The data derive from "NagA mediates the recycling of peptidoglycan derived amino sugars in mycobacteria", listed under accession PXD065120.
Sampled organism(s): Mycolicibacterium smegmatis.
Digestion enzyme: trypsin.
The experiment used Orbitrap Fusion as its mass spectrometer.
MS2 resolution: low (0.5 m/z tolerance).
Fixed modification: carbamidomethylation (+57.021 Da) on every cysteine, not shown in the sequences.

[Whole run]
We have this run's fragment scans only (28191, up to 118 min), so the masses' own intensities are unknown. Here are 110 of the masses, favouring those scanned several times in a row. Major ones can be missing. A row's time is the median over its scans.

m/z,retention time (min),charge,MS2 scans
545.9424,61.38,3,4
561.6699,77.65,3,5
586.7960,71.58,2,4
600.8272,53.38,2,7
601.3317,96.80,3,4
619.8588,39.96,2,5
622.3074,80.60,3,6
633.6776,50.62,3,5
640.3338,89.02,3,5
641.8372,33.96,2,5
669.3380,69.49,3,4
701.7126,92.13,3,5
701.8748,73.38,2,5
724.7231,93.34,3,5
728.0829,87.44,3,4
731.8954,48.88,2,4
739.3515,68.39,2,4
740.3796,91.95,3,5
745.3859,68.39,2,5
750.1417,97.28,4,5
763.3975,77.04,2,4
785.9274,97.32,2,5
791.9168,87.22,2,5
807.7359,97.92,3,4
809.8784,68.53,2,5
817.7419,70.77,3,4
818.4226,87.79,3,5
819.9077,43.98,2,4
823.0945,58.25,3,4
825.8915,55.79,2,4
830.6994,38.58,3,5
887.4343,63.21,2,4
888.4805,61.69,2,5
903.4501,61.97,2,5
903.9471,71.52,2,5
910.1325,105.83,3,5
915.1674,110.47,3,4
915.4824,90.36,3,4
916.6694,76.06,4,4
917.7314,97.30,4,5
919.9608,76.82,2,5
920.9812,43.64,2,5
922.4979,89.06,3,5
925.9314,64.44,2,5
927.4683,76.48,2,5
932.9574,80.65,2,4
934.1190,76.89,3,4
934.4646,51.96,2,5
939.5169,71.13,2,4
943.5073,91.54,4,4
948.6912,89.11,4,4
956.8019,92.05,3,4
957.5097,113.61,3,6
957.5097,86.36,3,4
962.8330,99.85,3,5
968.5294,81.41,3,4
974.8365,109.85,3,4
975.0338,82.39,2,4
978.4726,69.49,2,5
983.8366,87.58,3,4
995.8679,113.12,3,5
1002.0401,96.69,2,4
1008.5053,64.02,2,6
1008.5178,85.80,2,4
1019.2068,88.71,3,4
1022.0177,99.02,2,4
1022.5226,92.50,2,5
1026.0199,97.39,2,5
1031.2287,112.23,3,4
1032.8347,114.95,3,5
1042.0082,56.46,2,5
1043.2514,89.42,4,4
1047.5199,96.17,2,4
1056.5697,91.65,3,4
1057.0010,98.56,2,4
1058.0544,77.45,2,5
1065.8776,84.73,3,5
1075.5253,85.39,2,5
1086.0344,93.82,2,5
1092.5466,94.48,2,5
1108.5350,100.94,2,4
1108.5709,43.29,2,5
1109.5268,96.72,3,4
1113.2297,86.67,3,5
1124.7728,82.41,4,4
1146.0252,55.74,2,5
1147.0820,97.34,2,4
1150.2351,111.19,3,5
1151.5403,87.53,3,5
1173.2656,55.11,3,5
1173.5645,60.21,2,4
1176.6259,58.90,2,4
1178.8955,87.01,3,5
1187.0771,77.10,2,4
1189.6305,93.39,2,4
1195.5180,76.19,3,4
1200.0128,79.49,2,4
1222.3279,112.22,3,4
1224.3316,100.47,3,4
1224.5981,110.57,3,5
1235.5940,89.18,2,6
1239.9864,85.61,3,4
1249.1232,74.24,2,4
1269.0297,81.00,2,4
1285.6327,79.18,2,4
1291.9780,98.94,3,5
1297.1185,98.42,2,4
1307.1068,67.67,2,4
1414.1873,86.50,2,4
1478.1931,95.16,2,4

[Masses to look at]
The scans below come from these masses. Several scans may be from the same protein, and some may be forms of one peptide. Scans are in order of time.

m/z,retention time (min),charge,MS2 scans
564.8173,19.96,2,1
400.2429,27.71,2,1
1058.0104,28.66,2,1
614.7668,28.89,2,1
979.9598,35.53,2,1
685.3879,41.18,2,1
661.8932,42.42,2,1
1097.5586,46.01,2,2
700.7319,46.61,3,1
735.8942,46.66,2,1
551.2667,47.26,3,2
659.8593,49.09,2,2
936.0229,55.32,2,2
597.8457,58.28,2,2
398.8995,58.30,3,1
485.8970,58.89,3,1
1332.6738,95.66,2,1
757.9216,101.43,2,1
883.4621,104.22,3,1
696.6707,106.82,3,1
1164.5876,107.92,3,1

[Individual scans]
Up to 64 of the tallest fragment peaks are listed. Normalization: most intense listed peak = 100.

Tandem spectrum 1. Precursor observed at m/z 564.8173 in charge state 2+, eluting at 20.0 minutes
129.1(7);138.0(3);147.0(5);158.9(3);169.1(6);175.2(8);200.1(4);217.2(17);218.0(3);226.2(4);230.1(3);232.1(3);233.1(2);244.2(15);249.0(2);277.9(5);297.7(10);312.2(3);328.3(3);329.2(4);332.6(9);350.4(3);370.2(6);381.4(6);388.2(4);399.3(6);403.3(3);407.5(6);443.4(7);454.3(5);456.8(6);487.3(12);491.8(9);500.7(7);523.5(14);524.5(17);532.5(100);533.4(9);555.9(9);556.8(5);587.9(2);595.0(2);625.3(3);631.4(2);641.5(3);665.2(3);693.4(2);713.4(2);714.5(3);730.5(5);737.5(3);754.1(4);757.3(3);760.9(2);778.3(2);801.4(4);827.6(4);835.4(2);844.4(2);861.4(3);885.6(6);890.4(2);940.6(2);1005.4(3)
Marked peaks:
* 244.2 = y2+ +PK
* 631.4 = y5+ +HLH
* 200.1 = b3+ +AGA
* 328.3 = b4+ +Q
* 399.3 = b5+ +A
* 885.6 = b9+
* 491.8 = b10++ +P
* 713.4 = y6-NH3+
* 555.9 = precursor-H2O++
Leading candidate: AGAQAVHLHPK
Match probability: 0.99
Close rivals: n/a
Source protein: 3-keto-5-aminohexanoate cleavage enzyme (MSMEG_5614, A0R3W1)

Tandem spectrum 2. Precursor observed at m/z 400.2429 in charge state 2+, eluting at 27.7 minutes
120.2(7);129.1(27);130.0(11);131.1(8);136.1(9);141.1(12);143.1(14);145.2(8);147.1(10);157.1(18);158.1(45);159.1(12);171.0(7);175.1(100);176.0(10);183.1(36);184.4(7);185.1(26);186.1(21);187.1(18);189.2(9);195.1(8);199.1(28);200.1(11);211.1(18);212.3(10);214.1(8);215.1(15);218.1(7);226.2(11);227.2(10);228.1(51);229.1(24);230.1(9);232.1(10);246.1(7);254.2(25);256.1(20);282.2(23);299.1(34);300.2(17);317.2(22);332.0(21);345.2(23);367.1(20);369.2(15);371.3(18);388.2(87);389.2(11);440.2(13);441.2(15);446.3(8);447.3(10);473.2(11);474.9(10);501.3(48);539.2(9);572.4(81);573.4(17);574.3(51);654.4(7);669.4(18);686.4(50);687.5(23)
Marked peaks:
* 175.1 = y1+ +R
* 246.1 = y2+ +A
* 317.2 = y3+ +A
* 388.2 = y4+ +A
* 195.1 = y4++
* 501.3 = y5+ +L
* 572.4 = y6+ +A
* 686.4 = y7+ +N
* 228.1 = b2+ +IN
* 299.1 = b3+ +A
* 157.1 = y1-H2O+
* 158.1 = y1-NH3+
* 669.4 = y7-NH3+
* 211.1 = b2-NH3+
* 282.2 = b3-NH3+
* 389.2 = y4+ M+1
* 573.4 = y6+ M+1
* 687.5 = y7+ M+1
Leading candidate: INALAAAR
Match probability: 0.99
Close rivals: n/a
Source protein: Ribulokinase (MSMEI_1673, I7F995)

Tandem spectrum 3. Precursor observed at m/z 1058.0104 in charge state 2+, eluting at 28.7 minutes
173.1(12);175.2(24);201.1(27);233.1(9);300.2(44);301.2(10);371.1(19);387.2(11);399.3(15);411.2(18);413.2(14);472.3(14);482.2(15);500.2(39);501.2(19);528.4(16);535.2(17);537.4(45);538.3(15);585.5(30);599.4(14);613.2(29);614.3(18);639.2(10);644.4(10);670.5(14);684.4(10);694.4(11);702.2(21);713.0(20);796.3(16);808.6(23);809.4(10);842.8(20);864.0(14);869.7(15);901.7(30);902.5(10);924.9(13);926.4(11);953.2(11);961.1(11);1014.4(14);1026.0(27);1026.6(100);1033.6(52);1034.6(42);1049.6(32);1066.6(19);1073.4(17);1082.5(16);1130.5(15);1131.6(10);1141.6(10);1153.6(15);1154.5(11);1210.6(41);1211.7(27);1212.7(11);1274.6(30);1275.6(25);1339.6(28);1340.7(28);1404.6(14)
Marked peaks:
* 175.2 = y1+ +R
* 537.4 = y4+ +PHK
* 684.4 = y5+ +M[Oxidation]
* 1073.4 = y10+
* 1130.5 = y11+ +G
* 1274.6 = y13+ +GS
* 808.6 = y16++ +LVE
* 901.7 = y18++ +GE
* 201.1 = b2+ +AE
* 371.1 = b4+ +IG
* 500.2 = b5+ +E
* 613.2 = b6+ +L
* 482.2 = b5-H2O+
* 694.4 = b7-H2O+
* 173.1 = a2+
* 472.3 = a5+
* 585.5 = a6+
* 538.3 = y4+ M+1
* 1131.6 = y11+ M+1
* 1275.6 = y13+ M+1
Leading candidate: AEIGELVEGSGGGSSTM[Oxidation]PHKR
Match probability: 0.99
Close rivals: n/a
Source protein: 3-carboxy-cis,cis-muconate cycloisomerase (MSMEI_2541, I7G8W1)

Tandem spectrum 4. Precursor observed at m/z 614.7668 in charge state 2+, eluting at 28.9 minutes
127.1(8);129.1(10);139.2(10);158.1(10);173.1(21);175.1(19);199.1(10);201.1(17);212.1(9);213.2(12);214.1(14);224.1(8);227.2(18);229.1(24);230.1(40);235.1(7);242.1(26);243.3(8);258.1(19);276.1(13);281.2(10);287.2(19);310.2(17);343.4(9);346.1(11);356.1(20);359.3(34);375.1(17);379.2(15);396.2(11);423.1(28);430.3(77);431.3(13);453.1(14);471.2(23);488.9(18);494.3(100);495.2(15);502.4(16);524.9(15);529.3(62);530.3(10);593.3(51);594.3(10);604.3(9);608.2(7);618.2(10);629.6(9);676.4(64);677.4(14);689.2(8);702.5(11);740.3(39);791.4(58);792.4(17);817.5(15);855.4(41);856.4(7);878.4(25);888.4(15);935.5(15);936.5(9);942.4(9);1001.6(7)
Marked peaks:
* 175.1 = y1+ +R
* 423.1 = y3+ +TM[Oxidation]
* 494.3 = y4+ +A
* 593.3 = y5+ +V
* 740.3 = y6+ +F
* 855.4 = y7+ +D
* 942.4 = y8+ +S
* 230.1 = b3+ +GGD
* 287.2 = b4+ +G
* 158.1 = y1-NH3+
* 212.1 = b3-H2O+
* 356.1 = b5-H2O+
* 471.2 = b6-H2O+
* 618.2 = b7-H2O+
* 346.1 = a5+
* 608.2 = a7+
* 495.2 = y4+ M+1
* 594.3 = y5+ M+1
* 856.4 = y7+ M+1
Leading candidate: GGDGSDFVATM[Oxidation]R
Match probability: 0.99
Close rivals: n/a
Source protein: dTDP-4-dehydrorhamnose reductase (rmlD, A0QTF8)

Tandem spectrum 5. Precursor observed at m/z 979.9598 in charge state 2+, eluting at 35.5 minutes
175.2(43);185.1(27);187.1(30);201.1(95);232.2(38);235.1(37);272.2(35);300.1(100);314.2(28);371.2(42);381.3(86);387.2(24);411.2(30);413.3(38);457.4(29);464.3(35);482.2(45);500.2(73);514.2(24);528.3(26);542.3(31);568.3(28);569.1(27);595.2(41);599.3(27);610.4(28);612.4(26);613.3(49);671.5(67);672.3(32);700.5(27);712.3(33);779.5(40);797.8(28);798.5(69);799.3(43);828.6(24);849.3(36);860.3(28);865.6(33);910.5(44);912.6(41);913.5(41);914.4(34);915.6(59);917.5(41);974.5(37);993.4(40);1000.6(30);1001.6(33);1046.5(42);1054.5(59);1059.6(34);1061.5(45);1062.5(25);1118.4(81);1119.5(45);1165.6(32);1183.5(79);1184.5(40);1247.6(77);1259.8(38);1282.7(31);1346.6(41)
Relative to scan 3, the neutral mass is about 156.10 Da lighter. Recurring here: scan 3's b2+, b4+, b5+ and b6+. Moved by the same mass: scan 3's y4+ to 381.3 (y3+ here), y5+ to 528.3 (y4+ here), y10+ to 917.5 (y9+ here), y11+ to 974.5 (y10+ here), y13+ to 1118.4 (y12+ here).
Marked peaks:
* 381.3 = y3+ +PHK
* 528.3 = y4+ +M[Oxidation]
* 860.3 = y8+
* 917.5 = y9+ +G
* 974.5 = y10+ +G
* 1061.5 = y11+ +S
* 1118.4 = y12+ +G
* 1247.6 = y13+ +E
* 1346.6 = y14+ +V
* 201.1 = b2+ +AE
* 314.2 = b3+ +I
* 371.2 = b4+ +G
* 500.2 = b5+ +E
* 613.3 = b6+ +L
* 712.3 = b7+ +V
* 612.4 = y5-NH3+
* 482.2 = b5-H2O+
* 1062.5 = y11+ M+1
* 1119.5 = y12+ M+1
Leading candidate: AEIGELVEGSGGGSSTM[Oxidation]PHK
Match probability: 0.99
Close rivals: n/a
Source protein: 3-carboxy-cis,cis-muconate cycloisomerase (MSMEI_2541, I7G8W1)

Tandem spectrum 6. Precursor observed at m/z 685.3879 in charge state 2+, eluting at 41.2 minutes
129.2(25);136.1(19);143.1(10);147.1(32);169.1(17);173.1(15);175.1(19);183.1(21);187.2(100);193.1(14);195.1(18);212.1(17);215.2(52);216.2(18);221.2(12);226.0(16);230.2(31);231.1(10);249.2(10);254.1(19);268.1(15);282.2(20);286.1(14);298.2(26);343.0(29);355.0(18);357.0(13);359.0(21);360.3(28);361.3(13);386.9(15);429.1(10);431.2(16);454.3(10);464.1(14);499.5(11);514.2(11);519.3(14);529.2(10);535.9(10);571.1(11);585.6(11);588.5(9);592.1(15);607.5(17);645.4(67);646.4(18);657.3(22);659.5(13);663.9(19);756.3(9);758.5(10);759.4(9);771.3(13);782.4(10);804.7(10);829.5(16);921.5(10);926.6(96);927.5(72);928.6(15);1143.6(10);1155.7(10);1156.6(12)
Marked peaks:
* 147.1 = y1+ +K
* 360.3 = y4+ +AAA
* 645.4 = y7+ +PST
* 758.5 = y8+ +L
* 829.5 = y9+ +A
* 926.6 = y10+ +P
* 1155.7 = y12+ +TQ
* 215.2 = b2+ +TL
* 129.2 = y1-H2O+
* 298.2 = b3-H2O+
* 187.2 = a2+
* 646.4 = y7+ M+1
* 927.5 = y10+ M+1
Leading candidate: TLTQPALPSTAAAK
Match probability: 0.99
Close rivals: n/a
Source protein: 3-carboxy-cis,cis-muconate cycloisomerase (MSMEI_2541, I7G8W1)

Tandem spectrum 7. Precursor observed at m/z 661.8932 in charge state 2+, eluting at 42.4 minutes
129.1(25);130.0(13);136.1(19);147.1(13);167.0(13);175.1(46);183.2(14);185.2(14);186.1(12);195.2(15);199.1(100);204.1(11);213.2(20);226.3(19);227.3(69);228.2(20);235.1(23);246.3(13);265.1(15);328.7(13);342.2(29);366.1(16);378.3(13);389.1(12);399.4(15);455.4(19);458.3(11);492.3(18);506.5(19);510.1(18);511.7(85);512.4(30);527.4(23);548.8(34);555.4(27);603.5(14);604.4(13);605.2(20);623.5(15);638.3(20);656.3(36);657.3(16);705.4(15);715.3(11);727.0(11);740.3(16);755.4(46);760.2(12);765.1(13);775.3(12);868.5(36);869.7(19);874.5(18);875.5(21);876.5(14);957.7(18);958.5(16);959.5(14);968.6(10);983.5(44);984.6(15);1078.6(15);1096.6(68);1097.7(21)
Marked peaks:
* 147.1 = y1+ +K
* 527.4 = y4+ +SHR
* 656.3 = y5+ +E
* 328.7 = y5++
* 755.4 = y6+ +V
* 378.3 = y6++
* 868.5 = y7+ +L
* 983.5 = y8+ +D
* 492.3 = y8++
* 1096.6 = y9+ +L
* 548.8 = y9++
* 227.3 = b2+ +IL
* 455.4 = b4+ +LD
* 129.1 = y1-H2O+
* 638.3 = y5-H2O+
* 1078.6 = y9-H2O+
* 199.1 = a2+
* 657.3 = y5+ M+1
* 869.7 = y7+ M+1
* 984.6 = y8+ M+1
* 1097.7 = y9+ M+1
Leading candidate: ILLDLVESHRK
Match probability: 0.99
Close rivals: n/a
Source protein: 3-carboxy-cis,cis-muconate cycloisomerase (MSMEI_2541, I7G8W1)

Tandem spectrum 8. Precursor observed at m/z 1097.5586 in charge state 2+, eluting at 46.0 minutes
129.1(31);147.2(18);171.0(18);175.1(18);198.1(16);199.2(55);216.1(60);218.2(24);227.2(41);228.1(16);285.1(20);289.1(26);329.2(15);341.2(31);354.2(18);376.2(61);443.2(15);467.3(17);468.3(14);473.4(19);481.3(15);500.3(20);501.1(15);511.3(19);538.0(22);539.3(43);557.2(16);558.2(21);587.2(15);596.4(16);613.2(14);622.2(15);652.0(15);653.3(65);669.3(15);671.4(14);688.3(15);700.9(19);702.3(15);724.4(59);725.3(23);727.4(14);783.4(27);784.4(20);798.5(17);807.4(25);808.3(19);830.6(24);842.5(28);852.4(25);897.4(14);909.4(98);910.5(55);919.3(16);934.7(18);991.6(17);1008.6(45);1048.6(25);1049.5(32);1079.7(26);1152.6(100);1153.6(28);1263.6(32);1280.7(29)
Marked peaks:
* 147.2 = y1+ +K
* 218.2 = y2+ +A
* 289.1 = y3+ +A
* 376.2 = y4+ +S
* 539.3 = y5+ +Y
* 653.3 = y6+ +N
* 724.4 = y7+ +A
* 852.4 = y8+ +Q
* 909.4 = y9+ +G
* 1008.6 = y10+ +V
* 1152.6 = y12+ +GS
* 1280.7 = y13+ +Q
* 227.2 = b2+ +II
* 341.2 = b3+ +N
* 129.1 = y1-H2O+
* 1263.6 = y13-NH3+
* 511.3 = b5-H2O+
* 727.4 = b8-NH3+
* 783.4 = b9-H2O+
* 897.4 = b10-NH3+
* 199.2 = a2+
* 725.3 = y7+ M+1
* 910.5 = y9+ M+1
* 1153.6 = y12+ M+1
Leading candidate: IINTSSGAGLQGSVGQANYSAAK
Match probability: 0.99
Close rivals: n/a
Source protein: Short-chain dehydrogenase/reductase SDR (MSMEI_5838, I7GF94)

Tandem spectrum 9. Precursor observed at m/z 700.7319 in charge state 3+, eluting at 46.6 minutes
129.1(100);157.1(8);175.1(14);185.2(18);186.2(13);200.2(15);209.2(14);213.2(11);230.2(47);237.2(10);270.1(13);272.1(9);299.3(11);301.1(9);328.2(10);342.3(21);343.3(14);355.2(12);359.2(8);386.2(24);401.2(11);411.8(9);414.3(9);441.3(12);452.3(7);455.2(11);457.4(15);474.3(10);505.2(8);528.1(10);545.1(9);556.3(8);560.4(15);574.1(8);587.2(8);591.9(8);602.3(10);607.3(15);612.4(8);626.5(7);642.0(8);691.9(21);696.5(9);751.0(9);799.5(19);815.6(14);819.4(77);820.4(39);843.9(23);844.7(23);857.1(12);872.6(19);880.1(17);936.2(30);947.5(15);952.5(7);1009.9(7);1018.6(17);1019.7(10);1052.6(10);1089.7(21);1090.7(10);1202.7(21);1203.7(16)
Marked peaks:
* 175.1 = y1+ +R
* 607.3 = y5+
* 819.4 = y7+ +PD
* 947.5 = y8+ +K
* 474.3 = y8++
* 1018.6 = y9+ +A
* 1089.7 = y10+ +A
* 1202.7 = y11+ +L
* 751.0 = y14++ +QAV
* 815.6 = y15++ +E
* 843.9 = y16++ +G
* 936.2 = y18++ +LA
* 230.2 = b2+ +TK
* 414.3 = b4+ +LA
* 799.5 = b8+
* 157.1 = y1-H2O+
* 213.2 = b2-NH3+
* 820.4 = y7+ M+1
* 1019.7 = y9+ M+1
* 1090.7 = y10+ M+1
* 1203.7 = y11+ M+1
Leading candidate: TKLAGEQAVLAAKPDAYVVR
Match probability: 0.99
Close rivals: n/a
Source protein: dTDP-4-dehydrorhamnose reductase (rmlD, A0QTF8)

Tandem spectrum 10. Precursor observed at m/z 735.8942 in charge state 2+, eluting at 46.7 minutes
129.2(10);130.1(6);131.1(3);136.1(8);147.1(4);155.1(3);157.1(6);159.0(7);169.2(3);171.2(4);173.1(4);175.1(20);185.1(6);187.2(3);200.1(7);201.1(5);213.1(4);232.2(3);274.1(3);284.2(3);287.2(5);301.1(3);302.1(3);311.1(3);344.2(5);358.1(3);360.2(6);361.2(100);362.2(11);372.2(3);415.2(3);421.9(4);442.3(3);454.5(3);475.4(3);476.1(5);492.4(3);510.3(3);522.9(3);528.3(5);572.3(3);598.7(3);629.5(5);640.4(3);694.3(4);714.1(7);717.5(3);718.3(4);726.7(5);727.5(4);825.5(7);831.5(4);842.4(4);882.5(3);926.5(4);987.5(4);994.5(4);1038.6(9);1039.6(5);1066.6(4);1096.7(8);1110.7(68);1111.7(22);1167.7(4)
Marked peaks:
* 175.1 = y1+ +R
* 361.2 = y2+ +W
* 842.4 = y6+
* 287.2 = b3+ +SAQ
* 358.1 = b4+ +A
* 415.2 = b5+ +G
* 528.3 = b6+ +L
* 629.5 = b7+ +T
* 1110.7 = b11+
* 157.1 = y1-H2O+
* 344.2 = y2-NH3+
* 825.5 = y6-NH3+
* 926.5 = y7-NH3+
* 1038.6 = y8-H2O+
* 1096.7 = y9-NH3+
* 1167.7 = y10-NH3+
* 510.3 = b6-H2O+
* 362.2 = y2+ M+1
* 1111.7 = b11+ M+1
Leading candidate: SAQAGLTPLRDWR
Match probability: 0.98
Close rivals: n/a
Source protein: dTDP-4-dehydrorhamnose reductase (rmlD, A0QTF8)

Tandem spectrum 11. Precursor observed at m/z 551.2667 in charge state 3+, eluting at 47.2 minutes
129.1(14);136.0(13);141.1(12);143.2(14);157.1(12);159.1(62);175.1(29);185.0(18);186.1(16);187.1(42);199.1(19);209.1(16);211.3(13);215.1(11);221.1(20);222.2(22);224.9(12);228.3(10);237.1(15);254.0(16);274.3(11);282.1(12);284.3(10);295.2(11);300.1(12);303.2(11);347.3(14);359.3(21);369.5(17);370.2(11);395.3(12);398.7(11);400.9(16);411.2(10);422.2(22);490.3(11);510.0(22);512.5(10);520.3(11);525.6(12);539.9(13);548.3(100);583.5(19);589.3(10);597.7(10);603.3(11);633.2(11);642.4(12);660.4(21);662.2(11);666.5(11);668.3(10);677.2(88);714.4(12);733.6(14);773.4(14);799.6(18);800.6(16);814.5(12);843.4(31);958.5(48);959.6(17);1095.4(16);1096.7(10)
Marked peaks:
* 175.1 = y1+ +R
* 274.3 = y2+ +V
* 411.2 = y3+ +H
* 583.5 = y5+ +AT
* 714.4 = y6+ +M
* 843.4 = y7+ +E
* 422.2 = y7++
* 958.5 = y8+ +D
* 1095.4 = y9+ +H
* 548.3 = y9++
* 597.7 = y10++ +V
* 633.2 = y11++ +A
* 677.2 = y12++ +S
* 733.6 = y13++ +L
* 187.1 = b2+ +DA
* 300.1 = b3+ +L
* 157.1 = y1-H2O+
* 159.1 = a2+
* 282.1 = b3-H2O+ or y7+++
* 959.6 = y8+ M+1
Leading candidate: DALSAVHDEMATHVR
Match probability: 0.99
Close rivals: n/a
Source protein: 3-carboxy-cis,cis-muconate cycloisomerase (MSMEI_2541, I7G8W1)

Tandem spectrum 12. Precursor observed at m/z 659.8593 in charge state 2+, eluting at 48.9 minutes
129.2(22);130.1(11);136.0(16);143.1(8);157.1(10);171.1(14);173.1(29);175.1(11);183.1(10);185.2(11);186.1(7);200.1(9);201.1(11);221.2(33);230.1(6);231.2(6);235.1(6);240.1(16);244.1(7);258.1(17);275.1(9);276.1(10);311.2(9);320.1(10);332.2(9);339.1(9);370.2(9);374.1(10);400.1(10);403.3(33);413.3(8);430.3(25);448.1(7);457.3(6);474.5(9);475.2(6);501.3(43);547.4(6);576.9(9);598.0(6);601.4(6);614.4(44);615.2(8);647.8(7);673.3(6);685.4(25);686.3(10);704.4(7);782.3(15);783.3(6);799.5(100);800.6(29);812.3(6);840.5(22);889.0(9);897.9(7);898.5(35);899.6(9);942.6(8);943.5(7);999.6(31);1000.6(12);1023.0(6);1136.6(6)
Marked peaks:
* 175.1 = y1+ +R
* 430.3 = y4+ +PSA
* 501.3 = y5+ +A
* 614.4 = y6+ +I
* 685.4 = y7+ +A
* 799.5 = y8+ +N
* 898.5 = y9+ +V
* 999.6 = y10+ +T
* 221.2 = b2+ +YG
* 320.1 = b3+ +V
* 157.1 = y1-H2O+
* 413.3 = y4-NH3+
* 403.3 = b4-H2O+
* 686.3 = y7+ M+1
* 800.6 = y8+ M+1
* 899.6 = y9+ M+1
* 1000.6 = y10+ M+1
Leading candidate: YGVTVNAIAPSAR
Match probability: 0.99
Close rivals: n/a
Source protein: Short-chain dehydrogenase/reductase SDR (MSMEI_5838, I7GF94)

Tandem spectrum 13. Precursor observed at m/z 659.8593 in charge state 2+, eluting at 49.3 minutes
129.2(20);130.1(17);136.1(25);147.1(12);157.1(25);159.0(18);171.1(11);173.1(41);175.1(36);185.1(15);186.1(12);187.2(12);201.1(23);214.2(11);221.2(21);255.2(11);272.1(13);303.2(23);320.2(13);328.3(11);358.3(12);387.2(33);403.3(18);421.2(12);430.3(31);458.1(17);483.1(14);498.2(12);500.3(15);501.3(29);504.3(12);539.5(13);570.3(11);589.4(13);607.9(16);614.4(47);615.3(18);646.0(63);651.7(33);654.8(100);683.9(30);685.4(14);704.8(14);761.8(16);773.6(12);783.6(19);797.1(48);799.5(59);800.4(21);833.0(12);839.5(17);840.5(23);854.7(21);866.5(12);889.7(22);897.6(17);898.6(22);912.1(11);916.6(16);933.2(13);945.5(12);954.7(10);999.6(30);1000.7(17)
The same precursor as scan 12 and at about the same time. Recurring here: that scan's y1+, y4+, y5+, y6+, y7+, y8+, y9+ and y10+.
Marked peaks:
* 175.1 = y1+ +R
* 430.3 = y4+ +PSA
* 501.3 = y5+ +A
* 614.4 = y6+ +I
* 685.4 = y7+ +A
* 799.5 = y8+ +N
* 898.6 = y9+ +V
* 999.6 = y10+ +T
* 500.3 = y10++
* 221.2 = b2+ +YG
* 320.2 = b3+ +V
* 421.2 = b4+ +T
* 403.3 = b4-H2O+
* 615.3 = y6+ M+1
* 800.4 = y8+ M+1
* 1000.7 = y10+ M+1
Leading candidate: YGVTVNAIAPSAR
Match probability: 0.99
Close rivals: n/a
Source protein: Short-chain dehydrogenase/reductase SDR (MSMEI_5838, I7GF94)

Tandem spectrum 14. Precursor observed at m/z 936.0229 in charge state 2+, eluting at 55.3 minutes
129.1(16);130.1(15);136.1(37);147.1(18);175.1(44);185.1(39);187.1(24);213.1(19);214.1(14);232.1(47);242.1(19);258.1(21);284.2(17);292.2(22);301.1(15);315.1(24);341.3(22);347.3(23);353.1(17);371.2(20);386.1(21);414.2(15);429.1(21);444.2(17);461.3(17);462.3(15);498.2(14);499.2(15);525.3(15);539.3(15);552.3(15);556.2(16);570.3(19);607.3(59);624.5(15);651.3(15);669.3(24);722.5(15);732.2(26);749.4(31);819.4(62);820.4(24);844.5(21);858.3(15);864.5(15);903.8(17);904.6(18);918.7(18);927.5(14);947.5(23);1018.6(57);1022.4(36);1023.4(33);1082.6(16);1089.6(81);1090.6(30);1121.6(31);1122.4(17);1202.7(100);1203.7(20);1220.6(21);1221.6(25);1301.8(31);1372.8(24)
Against scan 9, this peptide measures about 229.14 Da lighter. Shared peaks include scan 9's y1+, y5+, y7+, y8+, y9+, y10+ and y11+. Shifted by that mass: scan 9's b4+ to 185.1 (b2+ here), b8+ to 570.3 (b6+ here).
Marked peaks:
* 175.1 = y1+ +R
* 607.3 = y5+
* 722.5 = y6+ +D
* 819.4 = y7+ +P
* 947.5 = y8+ +K
* 1018.6 = y9+ +A
* 1089.6 = y10+ +A
* 1202.7 = y11+ +L
* 1301.8 = y12+ +V
* 1372.8 = y13+ +A
* 185.1 = b2+ +LA
* 242.1 = b3+ +G
* 371.2 = b4+ +E
* 499.2 = b5+ +Q
* 570.3 = b6+ +A
* 669.3 = b7+ +V
* 552.3 = b6-H2O+
* 651.3 = b7-H2O+
* 136.1 = imm Y
* 820.4 = y7+ M+1
* 1090.6 = y10+ M+1
* 1203.7 = y11+ M+1
Leading candidate: LAGEQAVLAAKPDAYVVR
Match probability: 0.99
Close rivals: n/a
Source protein: dTDP-4-dehydrorhamnose reductase (rmlD, A0QTF8)

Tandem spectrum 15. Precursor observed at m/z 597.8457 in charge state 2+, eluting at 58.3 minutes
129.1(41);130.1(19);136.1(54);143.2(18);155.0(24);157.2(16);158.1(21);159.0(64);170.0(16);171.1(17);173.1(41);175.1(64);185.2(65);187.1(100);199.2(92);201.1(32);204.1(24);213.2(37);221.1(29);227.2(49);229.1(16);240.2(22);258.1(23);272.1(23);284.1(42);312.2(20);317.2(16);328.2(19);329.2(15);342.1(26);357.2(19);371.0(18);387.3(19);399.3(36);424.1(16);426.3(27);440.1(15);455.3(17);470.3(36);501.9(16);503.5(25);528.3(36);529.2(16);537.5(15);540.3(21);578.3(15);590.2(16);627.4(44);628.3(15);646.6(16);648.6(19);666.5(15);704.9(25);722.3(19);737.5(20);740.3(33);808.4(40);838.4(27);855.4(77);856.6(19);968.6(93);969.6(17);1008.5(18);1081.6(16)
Compared with scan 7, this peptide measures about 128.10 Da lighter. Shared peaks include that scan's b2+ and b4+. Moved by the same mass: scan 7's y4+ to 399.3 (y3+ here), y5+ to 528.3 (y4+ here), y6+ to 627.4 (y5+ here), y7+ to 740.3 (y6+ here), y8+ to 855.4 (y7+ here).
Marked peaks:
* 175.1 = y1+ +R
* 312.2 = y2+ +H
* 399.3 = y3+ +S
* 528.3 = y4+ +E
* 627.4 = y5+ +V
* 740.3 = y6+ +L
* 371.0 = y6++
* 855.4 = y7+ +D
* 968.6 = y8+ +L
* 1081.6 = y9+ +L
* 227.2 = b2+ +IL
* 455.3 = b4+ +LD
* 157.2 = y1-H2O+
* 158.1 = y1-NH3+
* 838.4 = y7-NH3+
* 199.2 = a2+
* 529.2 = y4+ M+1
* 628.3 = y5+ M+1
* 969.6 = y8+ M+1
Leading candidate: ILLDLVESHR
Match probability: 0.99
Close rivals: n/a
Source protein: 3-carboxy-cis,cis-muconate cycloisomerase (MSMEI_2541, I7G8W1)

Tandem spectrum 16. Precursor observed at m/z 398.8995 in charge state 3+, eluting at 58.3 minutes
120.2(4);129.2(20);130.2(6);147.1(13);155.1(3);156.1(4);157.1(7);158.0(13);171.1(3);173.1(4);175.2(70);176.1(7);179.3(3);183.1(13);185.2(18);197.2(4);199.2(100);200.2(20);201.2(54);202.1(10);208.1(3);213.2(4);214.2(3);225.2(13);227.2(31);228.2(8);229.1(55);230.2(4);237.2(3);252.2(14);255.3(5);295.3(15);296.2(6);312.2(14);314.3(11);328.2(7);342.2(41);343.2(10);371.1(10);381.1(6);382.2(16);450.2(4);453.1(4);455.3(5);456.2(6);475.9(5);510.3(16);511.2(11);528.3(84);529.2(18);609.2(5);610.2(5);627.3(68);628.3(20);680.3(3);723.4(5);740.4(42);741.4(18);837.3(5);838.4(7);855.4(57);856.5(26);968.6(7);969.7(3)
Same neutral mass as scan 15, in a different charge state and at about the same time. The peaks in common include that scan's y1+, y2+, y4+, y5+, y6+, y6++, y7+ and y8+.
Marked peaks:
* 175.2 = y1+ +R
* 312.2 = y2+ +H
* 528.3 = y4+ +ES
* 627.3 = y5+ +V
* 314.3 = y5++
* 740.4 = y6+ +L
* 371.1 = y6++
* 855.4 = y7+ +D
* 968.6 = y8+ +L
* 227.2 = b2+ +IL
* 455.3 = b4+ +LD
* 295.3 = y2-NH3+
* 382.2 = y3-NH3+
* 510.3 = y4-H2O+
* 723.4 = y6-NH3+
* 838.4 = y7-NH3+
* 199.2 = a2+
* 529.2 = y4+ M+1
* 628.3 = y5+ M+1
* 741.4 = y6+ M+1
* 856.5 = y7+ M+1
* 969.7 = y8+ M+1
Leading candidate: ILLDLVESHR
Match probability: 0.99
Close rivals: n/a
Source protein: 3-carboxy-cis,cis-muconate cycloisomerase (MSMEI_2541, I7G8W1)

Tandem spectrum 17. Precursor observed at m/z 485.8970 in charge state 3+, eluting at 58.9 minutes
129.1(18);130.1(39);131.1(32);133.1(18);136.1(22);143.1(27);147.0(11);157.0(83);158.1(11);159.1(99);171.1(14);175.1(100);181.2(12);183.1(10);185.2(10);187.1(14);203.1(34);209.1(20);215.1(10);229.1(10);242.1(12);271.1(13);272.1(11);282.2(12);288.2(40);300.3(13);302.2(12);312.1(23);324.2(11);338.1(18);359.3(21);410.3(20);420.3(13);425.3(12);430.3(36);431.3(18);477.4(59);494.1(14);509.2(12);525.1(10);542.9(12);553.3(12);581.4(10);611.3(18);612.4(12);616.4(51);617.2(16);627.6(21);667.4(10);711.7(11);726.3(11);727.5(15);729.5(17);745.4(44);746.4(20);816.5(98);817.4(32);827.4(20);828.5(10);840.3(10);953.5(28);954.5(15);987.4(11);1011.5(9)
Marked peaks:
* 175.1 = y1+ +R
* 288.2 = y2+ +L
* 359.3 = y3+ +A
* 430.3 = y4+ +A
* 616.4 = y5+ +W
* 745.4 = y6+ +E
* 816.5 = y7+ +A
* 953.5 = y8+ +H
* 477.4 = y8++
* 627.6 = y11++ +GGW
* 203.1 = b2+ +SD
* 840.3 = b8+
* 242.1 = b3-H2O+
* 159.1 = imm W
* 617.2 = y5+ M+1
* 746.4 = y6+ M+1
* 817.4 = y7+ M+1
* 954.5 = y8+ M+1
Leading candidate: SDGGWHAEWAALR
Match probability: 0.99
Close rivals: n/a
Source protein: 3-carboxy-cis,cis-muconate cycloisomerase (MSMEI_2541, I7G8W1)

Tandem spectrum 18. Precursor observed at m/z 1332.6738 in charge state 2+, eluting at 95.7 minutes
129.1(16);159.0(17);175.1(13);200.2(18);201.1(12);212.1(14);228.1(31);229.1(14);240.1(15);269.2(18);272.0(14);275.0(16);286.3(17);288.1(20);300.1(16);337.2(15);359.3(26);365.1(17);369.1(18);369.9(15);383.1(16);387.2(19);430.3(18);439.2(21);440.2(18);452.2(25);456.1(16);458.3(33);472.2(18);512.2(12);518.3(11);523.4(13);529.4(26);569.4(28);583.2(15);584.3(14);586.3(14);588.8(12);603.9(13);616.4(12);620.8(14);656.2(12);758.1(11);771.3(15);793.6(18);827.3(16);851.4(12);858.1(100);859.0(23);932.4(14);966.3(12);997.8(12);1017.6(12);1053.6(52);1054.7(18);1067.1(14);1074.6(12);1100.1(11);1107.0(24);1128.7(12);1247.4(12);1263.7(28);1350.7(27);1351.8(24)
Marked peaks:
* 175.1 = y1+ +R
* 359.3 = y3+ +IA
* 472.2 = y4+ +L
* 569.4 = y5+ +P
* 1053.6 = y9+
* 1263.7 = y11+ +PL
* 1350.7 = y12+ +S
* 858.1 = y16++
* 458.3 = b5+
* 228.1 = y2-H2O+
* 240.1 = b3-H2O+
* 932.4 = b9-H2O+
* 430.3 = a5+
* 1351.8 = y12+ M+1
Leading candidate: VASAEVYDDPPGLSPLPEEEPLIAR
Match probability: 0.98
Close rivals: n/a
Source protein: 4-phosphopantetheinyl transferase (MSMEI_2585, I7FJX6)

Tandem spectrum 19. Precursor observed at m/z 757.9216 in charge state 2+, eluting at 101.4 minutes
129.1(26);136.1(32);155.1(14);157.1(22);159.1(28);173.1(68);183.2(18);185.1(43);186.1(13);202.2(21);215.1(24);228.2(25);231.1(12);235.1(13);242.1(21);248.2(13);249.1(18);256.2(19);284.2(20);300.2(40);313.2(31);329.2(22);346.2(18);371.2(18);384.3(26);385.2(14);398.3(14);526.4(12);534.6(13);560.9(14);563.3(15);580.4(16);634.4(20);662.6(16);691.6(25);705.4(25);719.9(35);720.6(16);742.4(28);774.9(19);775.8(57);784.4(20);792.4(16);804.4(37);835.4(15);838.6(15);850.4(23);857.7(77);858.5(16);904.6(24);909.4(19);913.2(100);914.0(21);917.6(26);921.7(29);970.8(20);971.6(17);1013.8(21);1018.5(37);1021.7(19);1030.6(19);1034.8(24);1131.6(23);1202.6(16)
Marked peaks:
* 563.3 = y5+
* 634.4 = y6+ +A
* 705.4 = y7+ +A
* 804.4 = y8+ +V
* 917.6 = y9+ +L
* 1018.5 = y10+ +T
* 1131.6 = y11+ +L
* 1202.6 = y12+ +A
* 129.1 = b2+ +AG
* 242.1 = b3+ +I
* 313.2 = b4+ +A
* 384.3 = b5+ +A
* 157.1 = y1-H2O+
* 215.1 = y2-NH3+
* 346.2 = y3-NH3+
* 580.4 = b7-H2O+
* 792.4 = b9-H2O+
Leading candidate: AGIAALTLVAAAEMGR
Match probability: 0.99
Close rivals: n/a
Source protein: Short-chain dehydrogenase/reductase SDR (MSMEI_5838, I7GF94)

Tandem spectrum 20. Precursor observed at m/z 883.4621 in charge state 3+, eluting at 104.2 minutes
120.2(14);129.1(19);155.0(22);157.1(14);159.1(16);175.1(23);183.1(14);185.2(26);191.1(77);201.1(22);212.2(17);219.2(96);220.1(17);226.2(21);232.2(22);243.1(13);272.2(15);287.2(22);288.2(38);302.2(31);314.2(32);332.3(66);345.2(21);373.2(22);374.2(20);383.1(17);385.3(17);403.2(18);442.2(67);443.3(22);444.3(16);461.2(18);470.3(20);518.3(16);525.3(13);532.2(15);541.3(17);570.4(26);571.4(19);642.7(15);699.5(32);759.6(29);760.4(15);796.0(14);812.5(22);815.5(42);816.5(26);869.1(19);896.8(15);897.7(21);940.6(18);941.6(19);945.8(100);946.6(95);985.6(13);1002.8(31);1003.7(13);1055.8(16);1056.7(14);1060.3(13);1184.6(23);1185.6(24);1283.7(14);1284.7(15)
Marked peaks:
* 175.1 = y1+ +R
* 232.2 = y2+ +G
* 345.2 = y3+ +I
* 442.2 = y4+ +P
* 570.4 = y5+ +Q
* 699.5 = y6+ +E
* 812.5 = y7+ +I
* 940.6 = y8+ +K
* 1055.8 = y9+ +D
* 1184.6 = y10+ +E
* 1283.7 = y11+ +V
* 945.8 = y17++
* 1002.8 = y18++ +N
* 219.2 = b2+ +AF
* 332.3 = b3+ +L
* 403.2 = b4+ +A
* 532.2 = b5+ +E
* 201.1 = b2-H2O+
* 385.3 = b4-H2O+
* 191.1 = a2+
* 759.6 = y13++ or b7+
* 120.2 = imm F
* 443.3 = y4+ M+1
Leading candidate: AFLAELNPGFASFVEDKIEQPIGR
Match probability: 0.99
Close rivals: n/a
Source protein: Ribulokinase (MSMEI_1673, I7F995)

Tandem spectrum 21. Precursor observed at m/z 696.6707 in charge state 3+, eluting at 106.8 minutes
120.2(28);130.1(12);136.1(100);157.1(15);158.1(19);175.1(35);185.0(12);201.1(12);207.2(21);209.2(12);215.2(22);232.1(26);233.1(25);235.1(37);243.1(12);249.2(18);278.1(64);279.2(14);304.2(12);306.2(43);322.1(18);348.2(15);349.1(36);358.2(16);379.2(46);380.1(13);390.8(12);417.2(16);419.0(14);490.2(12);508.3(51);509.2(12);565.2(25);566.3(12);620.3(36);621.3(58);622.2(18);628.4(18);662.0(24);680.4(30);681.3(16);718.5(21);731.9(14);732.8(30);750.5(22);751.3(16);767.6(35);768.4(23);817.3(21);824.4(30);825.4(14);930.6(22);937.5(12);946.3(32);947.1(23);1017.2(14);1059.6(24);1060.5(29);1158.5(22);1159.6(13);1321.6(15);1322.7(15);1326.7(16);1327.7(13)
Marked peaks:
* 175.1 = y1+ +R
* 232.1 = y2+ +G
* 379.2 = y3+ +F
* 565.2 = y4+ +W
* 680.4 = y5+ +D
* 817.3 = y6+ +H
* 1059.6 = y8+ +EL
* 1321.6 = y10+ +YV
* 732.8 = y12++ +AA
* 278.1 = b2+ +YN
* 349.1 = b3+ +A
* 157.1 = y1-H2O+
* 158.1 = y1-NH3+
* 930.6 = y7+ or b8+
* 1158.5 = b10+ or y9+
* 120.2 = imm F
* 136.1 = imm Y
* 380.1 = y3+ M+1
* 566.3 = y4+ M+1
* 681.3 = y5+ M+1
* 1322.7 = y10+ M+1
Leading candidate: YNALYAAYVELHDWFGR
Match probability: 0.99
Close rivals: n/a
Source protein: Ribulokinase (MSMEI_1673, I7F995)

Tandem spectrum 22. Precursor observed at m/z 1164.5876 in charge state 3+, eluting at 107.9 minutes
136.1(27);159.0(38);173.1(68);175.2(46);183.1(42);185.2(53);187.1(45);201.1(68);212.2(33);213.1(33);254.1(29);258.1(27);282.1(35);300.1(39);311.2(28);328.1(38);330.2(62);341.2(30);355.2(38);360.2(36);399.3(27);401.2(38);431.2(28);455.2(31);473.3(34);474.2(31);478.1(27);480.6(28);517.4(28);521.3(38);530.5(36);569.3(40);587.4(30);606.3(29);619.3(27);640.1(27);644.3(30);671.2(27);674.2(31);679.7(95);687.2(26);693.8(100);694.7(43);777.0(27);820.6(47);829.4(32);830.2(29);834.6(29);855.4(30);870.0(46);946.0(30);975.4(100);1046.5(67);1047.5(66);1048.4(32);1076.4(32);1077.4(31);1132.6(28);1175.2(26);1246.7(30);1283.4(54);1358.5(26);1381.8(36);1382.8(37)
Marked peaks:
* 175.2 = y1+ +R
* 201.1 = b2+ +TV
* 330.2 = b3+ +E
* 401.2 = b4+ +A
* 587.4 = b5+ +W
* 1358.5 = b12+
* 173.1 = a2+
* 606.3 = y16-H2O+++ or y16-NH3+++
* 1381.8 = y13+ or b25++
* 159.0 = imm W
Leading candidate: TVEAWEVLPDFASVNWHEPGSPELAELLLSR
Match probability: 0.90
Close rivals: n/a
Source protein: 3-keto-5-aminohexanoate cleavage enzyme (MSMEG_5614, A0R3W1)

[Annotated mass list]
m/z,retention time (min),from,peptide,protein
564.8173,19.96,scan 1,AGAQAVHLHPK,3-keto-5-aminohexanoate cleavage enzyme (A0R3W1)
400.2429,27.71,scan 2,INALAAAR,Ribulokinase (I7F995)
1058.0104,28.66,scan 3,AEIGELVEGSGGGSSTM[Oxidation]PHKR,"3-carboxy-cis,cis-muconate cycloisomerase (I7G8W1)"
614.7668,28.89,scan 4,GGDGSDFVATM[Oxidation]R,rmlD
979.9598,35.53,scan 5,AEIGELVEGSGGGSSTM[Oxidation]PHK,"3-carboxy-cis,cis-muconate cycloisomerase (I7G8W1)"
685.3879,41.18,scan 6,TLTQPALPSTAAAK,"3-carboxy-cis,cis-muconate cycloisomerase (I7G8W1)"
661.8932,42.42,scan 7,ILLDLVESHRK,"3-carboxy-cis,cis-muconate cycloisomerase (I7G8W1)"
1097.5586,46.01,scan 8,IINTSSGAGLQGSVGQANYSAAK,Short-chain dehydrogenase/reductase SDR (I7GF94)
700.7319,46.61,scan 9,TKLAGEQAVLAAKPDAYVVR,rmlD
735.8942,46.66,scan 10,SAQAGLTPLRDWR,rmlD
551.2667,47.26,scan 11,DALSAVHDEMATHVR,"3-carboxy-cis,cis-muconate cycloisomerase (I7G8W1)"
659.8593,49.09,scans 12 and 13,YGVTVNAIAPSAR,Short-chain dehydrogenase/reductase SDR (I7GF94)
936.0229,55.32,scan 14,LAGEQAVLAAKPDAYVVR,rmlD
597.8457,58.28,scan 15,ILLDLVESHR,"3-carboxy-cis,cis-muconate cycloisomerase (I7G8W1)"
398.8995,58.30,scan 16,ILLDLVESHR,"3-carboxy-cis,cis-muconate cycloisomerase (I7G8W1)"
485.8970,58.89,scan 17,SDGGWHAEWAALR,"3-carboxy-cis,cis-muconate cycloisomerase (I7G8W1)"
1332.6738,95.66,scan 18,VASAEVYDDPPGLSPLPEEEPLIAR,4-phosphopantetheinyl transferase (I7FJX6)
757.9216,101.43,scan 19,AGIAALTLVAAAEMGR,Short-chain dehydrogenase/reductase SDR (I7GF94)
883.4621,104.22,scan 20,AFLAELNPGFASFVEDKIEQPIGR,Ribulokinase (I7F995)
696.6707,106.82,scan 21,YNALYAAYVELHDWFGR,Ribulokinase (I7F995)
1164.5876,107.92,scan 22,TVEAWEVLPDFASVNWHEPGSPELAELLLSR,3-keto-5-aminohexanoate cleavage enzyme (A0R3W1)

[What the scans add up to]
- Scans 1 and 22: 2 peptides of 3-keto-5-aminohexanoate cleavage enzyme (MSMEG_5614, A0R3W1). These scans cover residues 42-52 and 99-129 of its 242 residues.
- Scans 2, 20 and 21: 3 peptides of Ribulokinase (MSMEI_1673, I7F995). These scans cover residues 142-149, 224-247 and 522-538 of its 563 residues.
- Scans 3, 5, 6, 7, 11, 15, 16 and 17: 7 peptides of 3-carboxy-cis,cis-muconate cycloisomerase (MSMEI_2541, I7G8W1). These scans cover residues 112-137, 144-157, 255-275 and 309-321 of its 400 residues.
- Scans 4, 9, 10 and 14: 4 peptides of dTDP-4-dehydrorhamnose reductase (rmlD, A0QTF8). These scans cover residues 160-179, 186-197 and 292-304 of its 327 residues.
- Scans 8, 12, 13 and 19: 3 peptides of Short-chain dehydrogenase/reductase SDR (MSMEI_5838, I7GF94). These scans cover residues 153-204 of its 301 residues.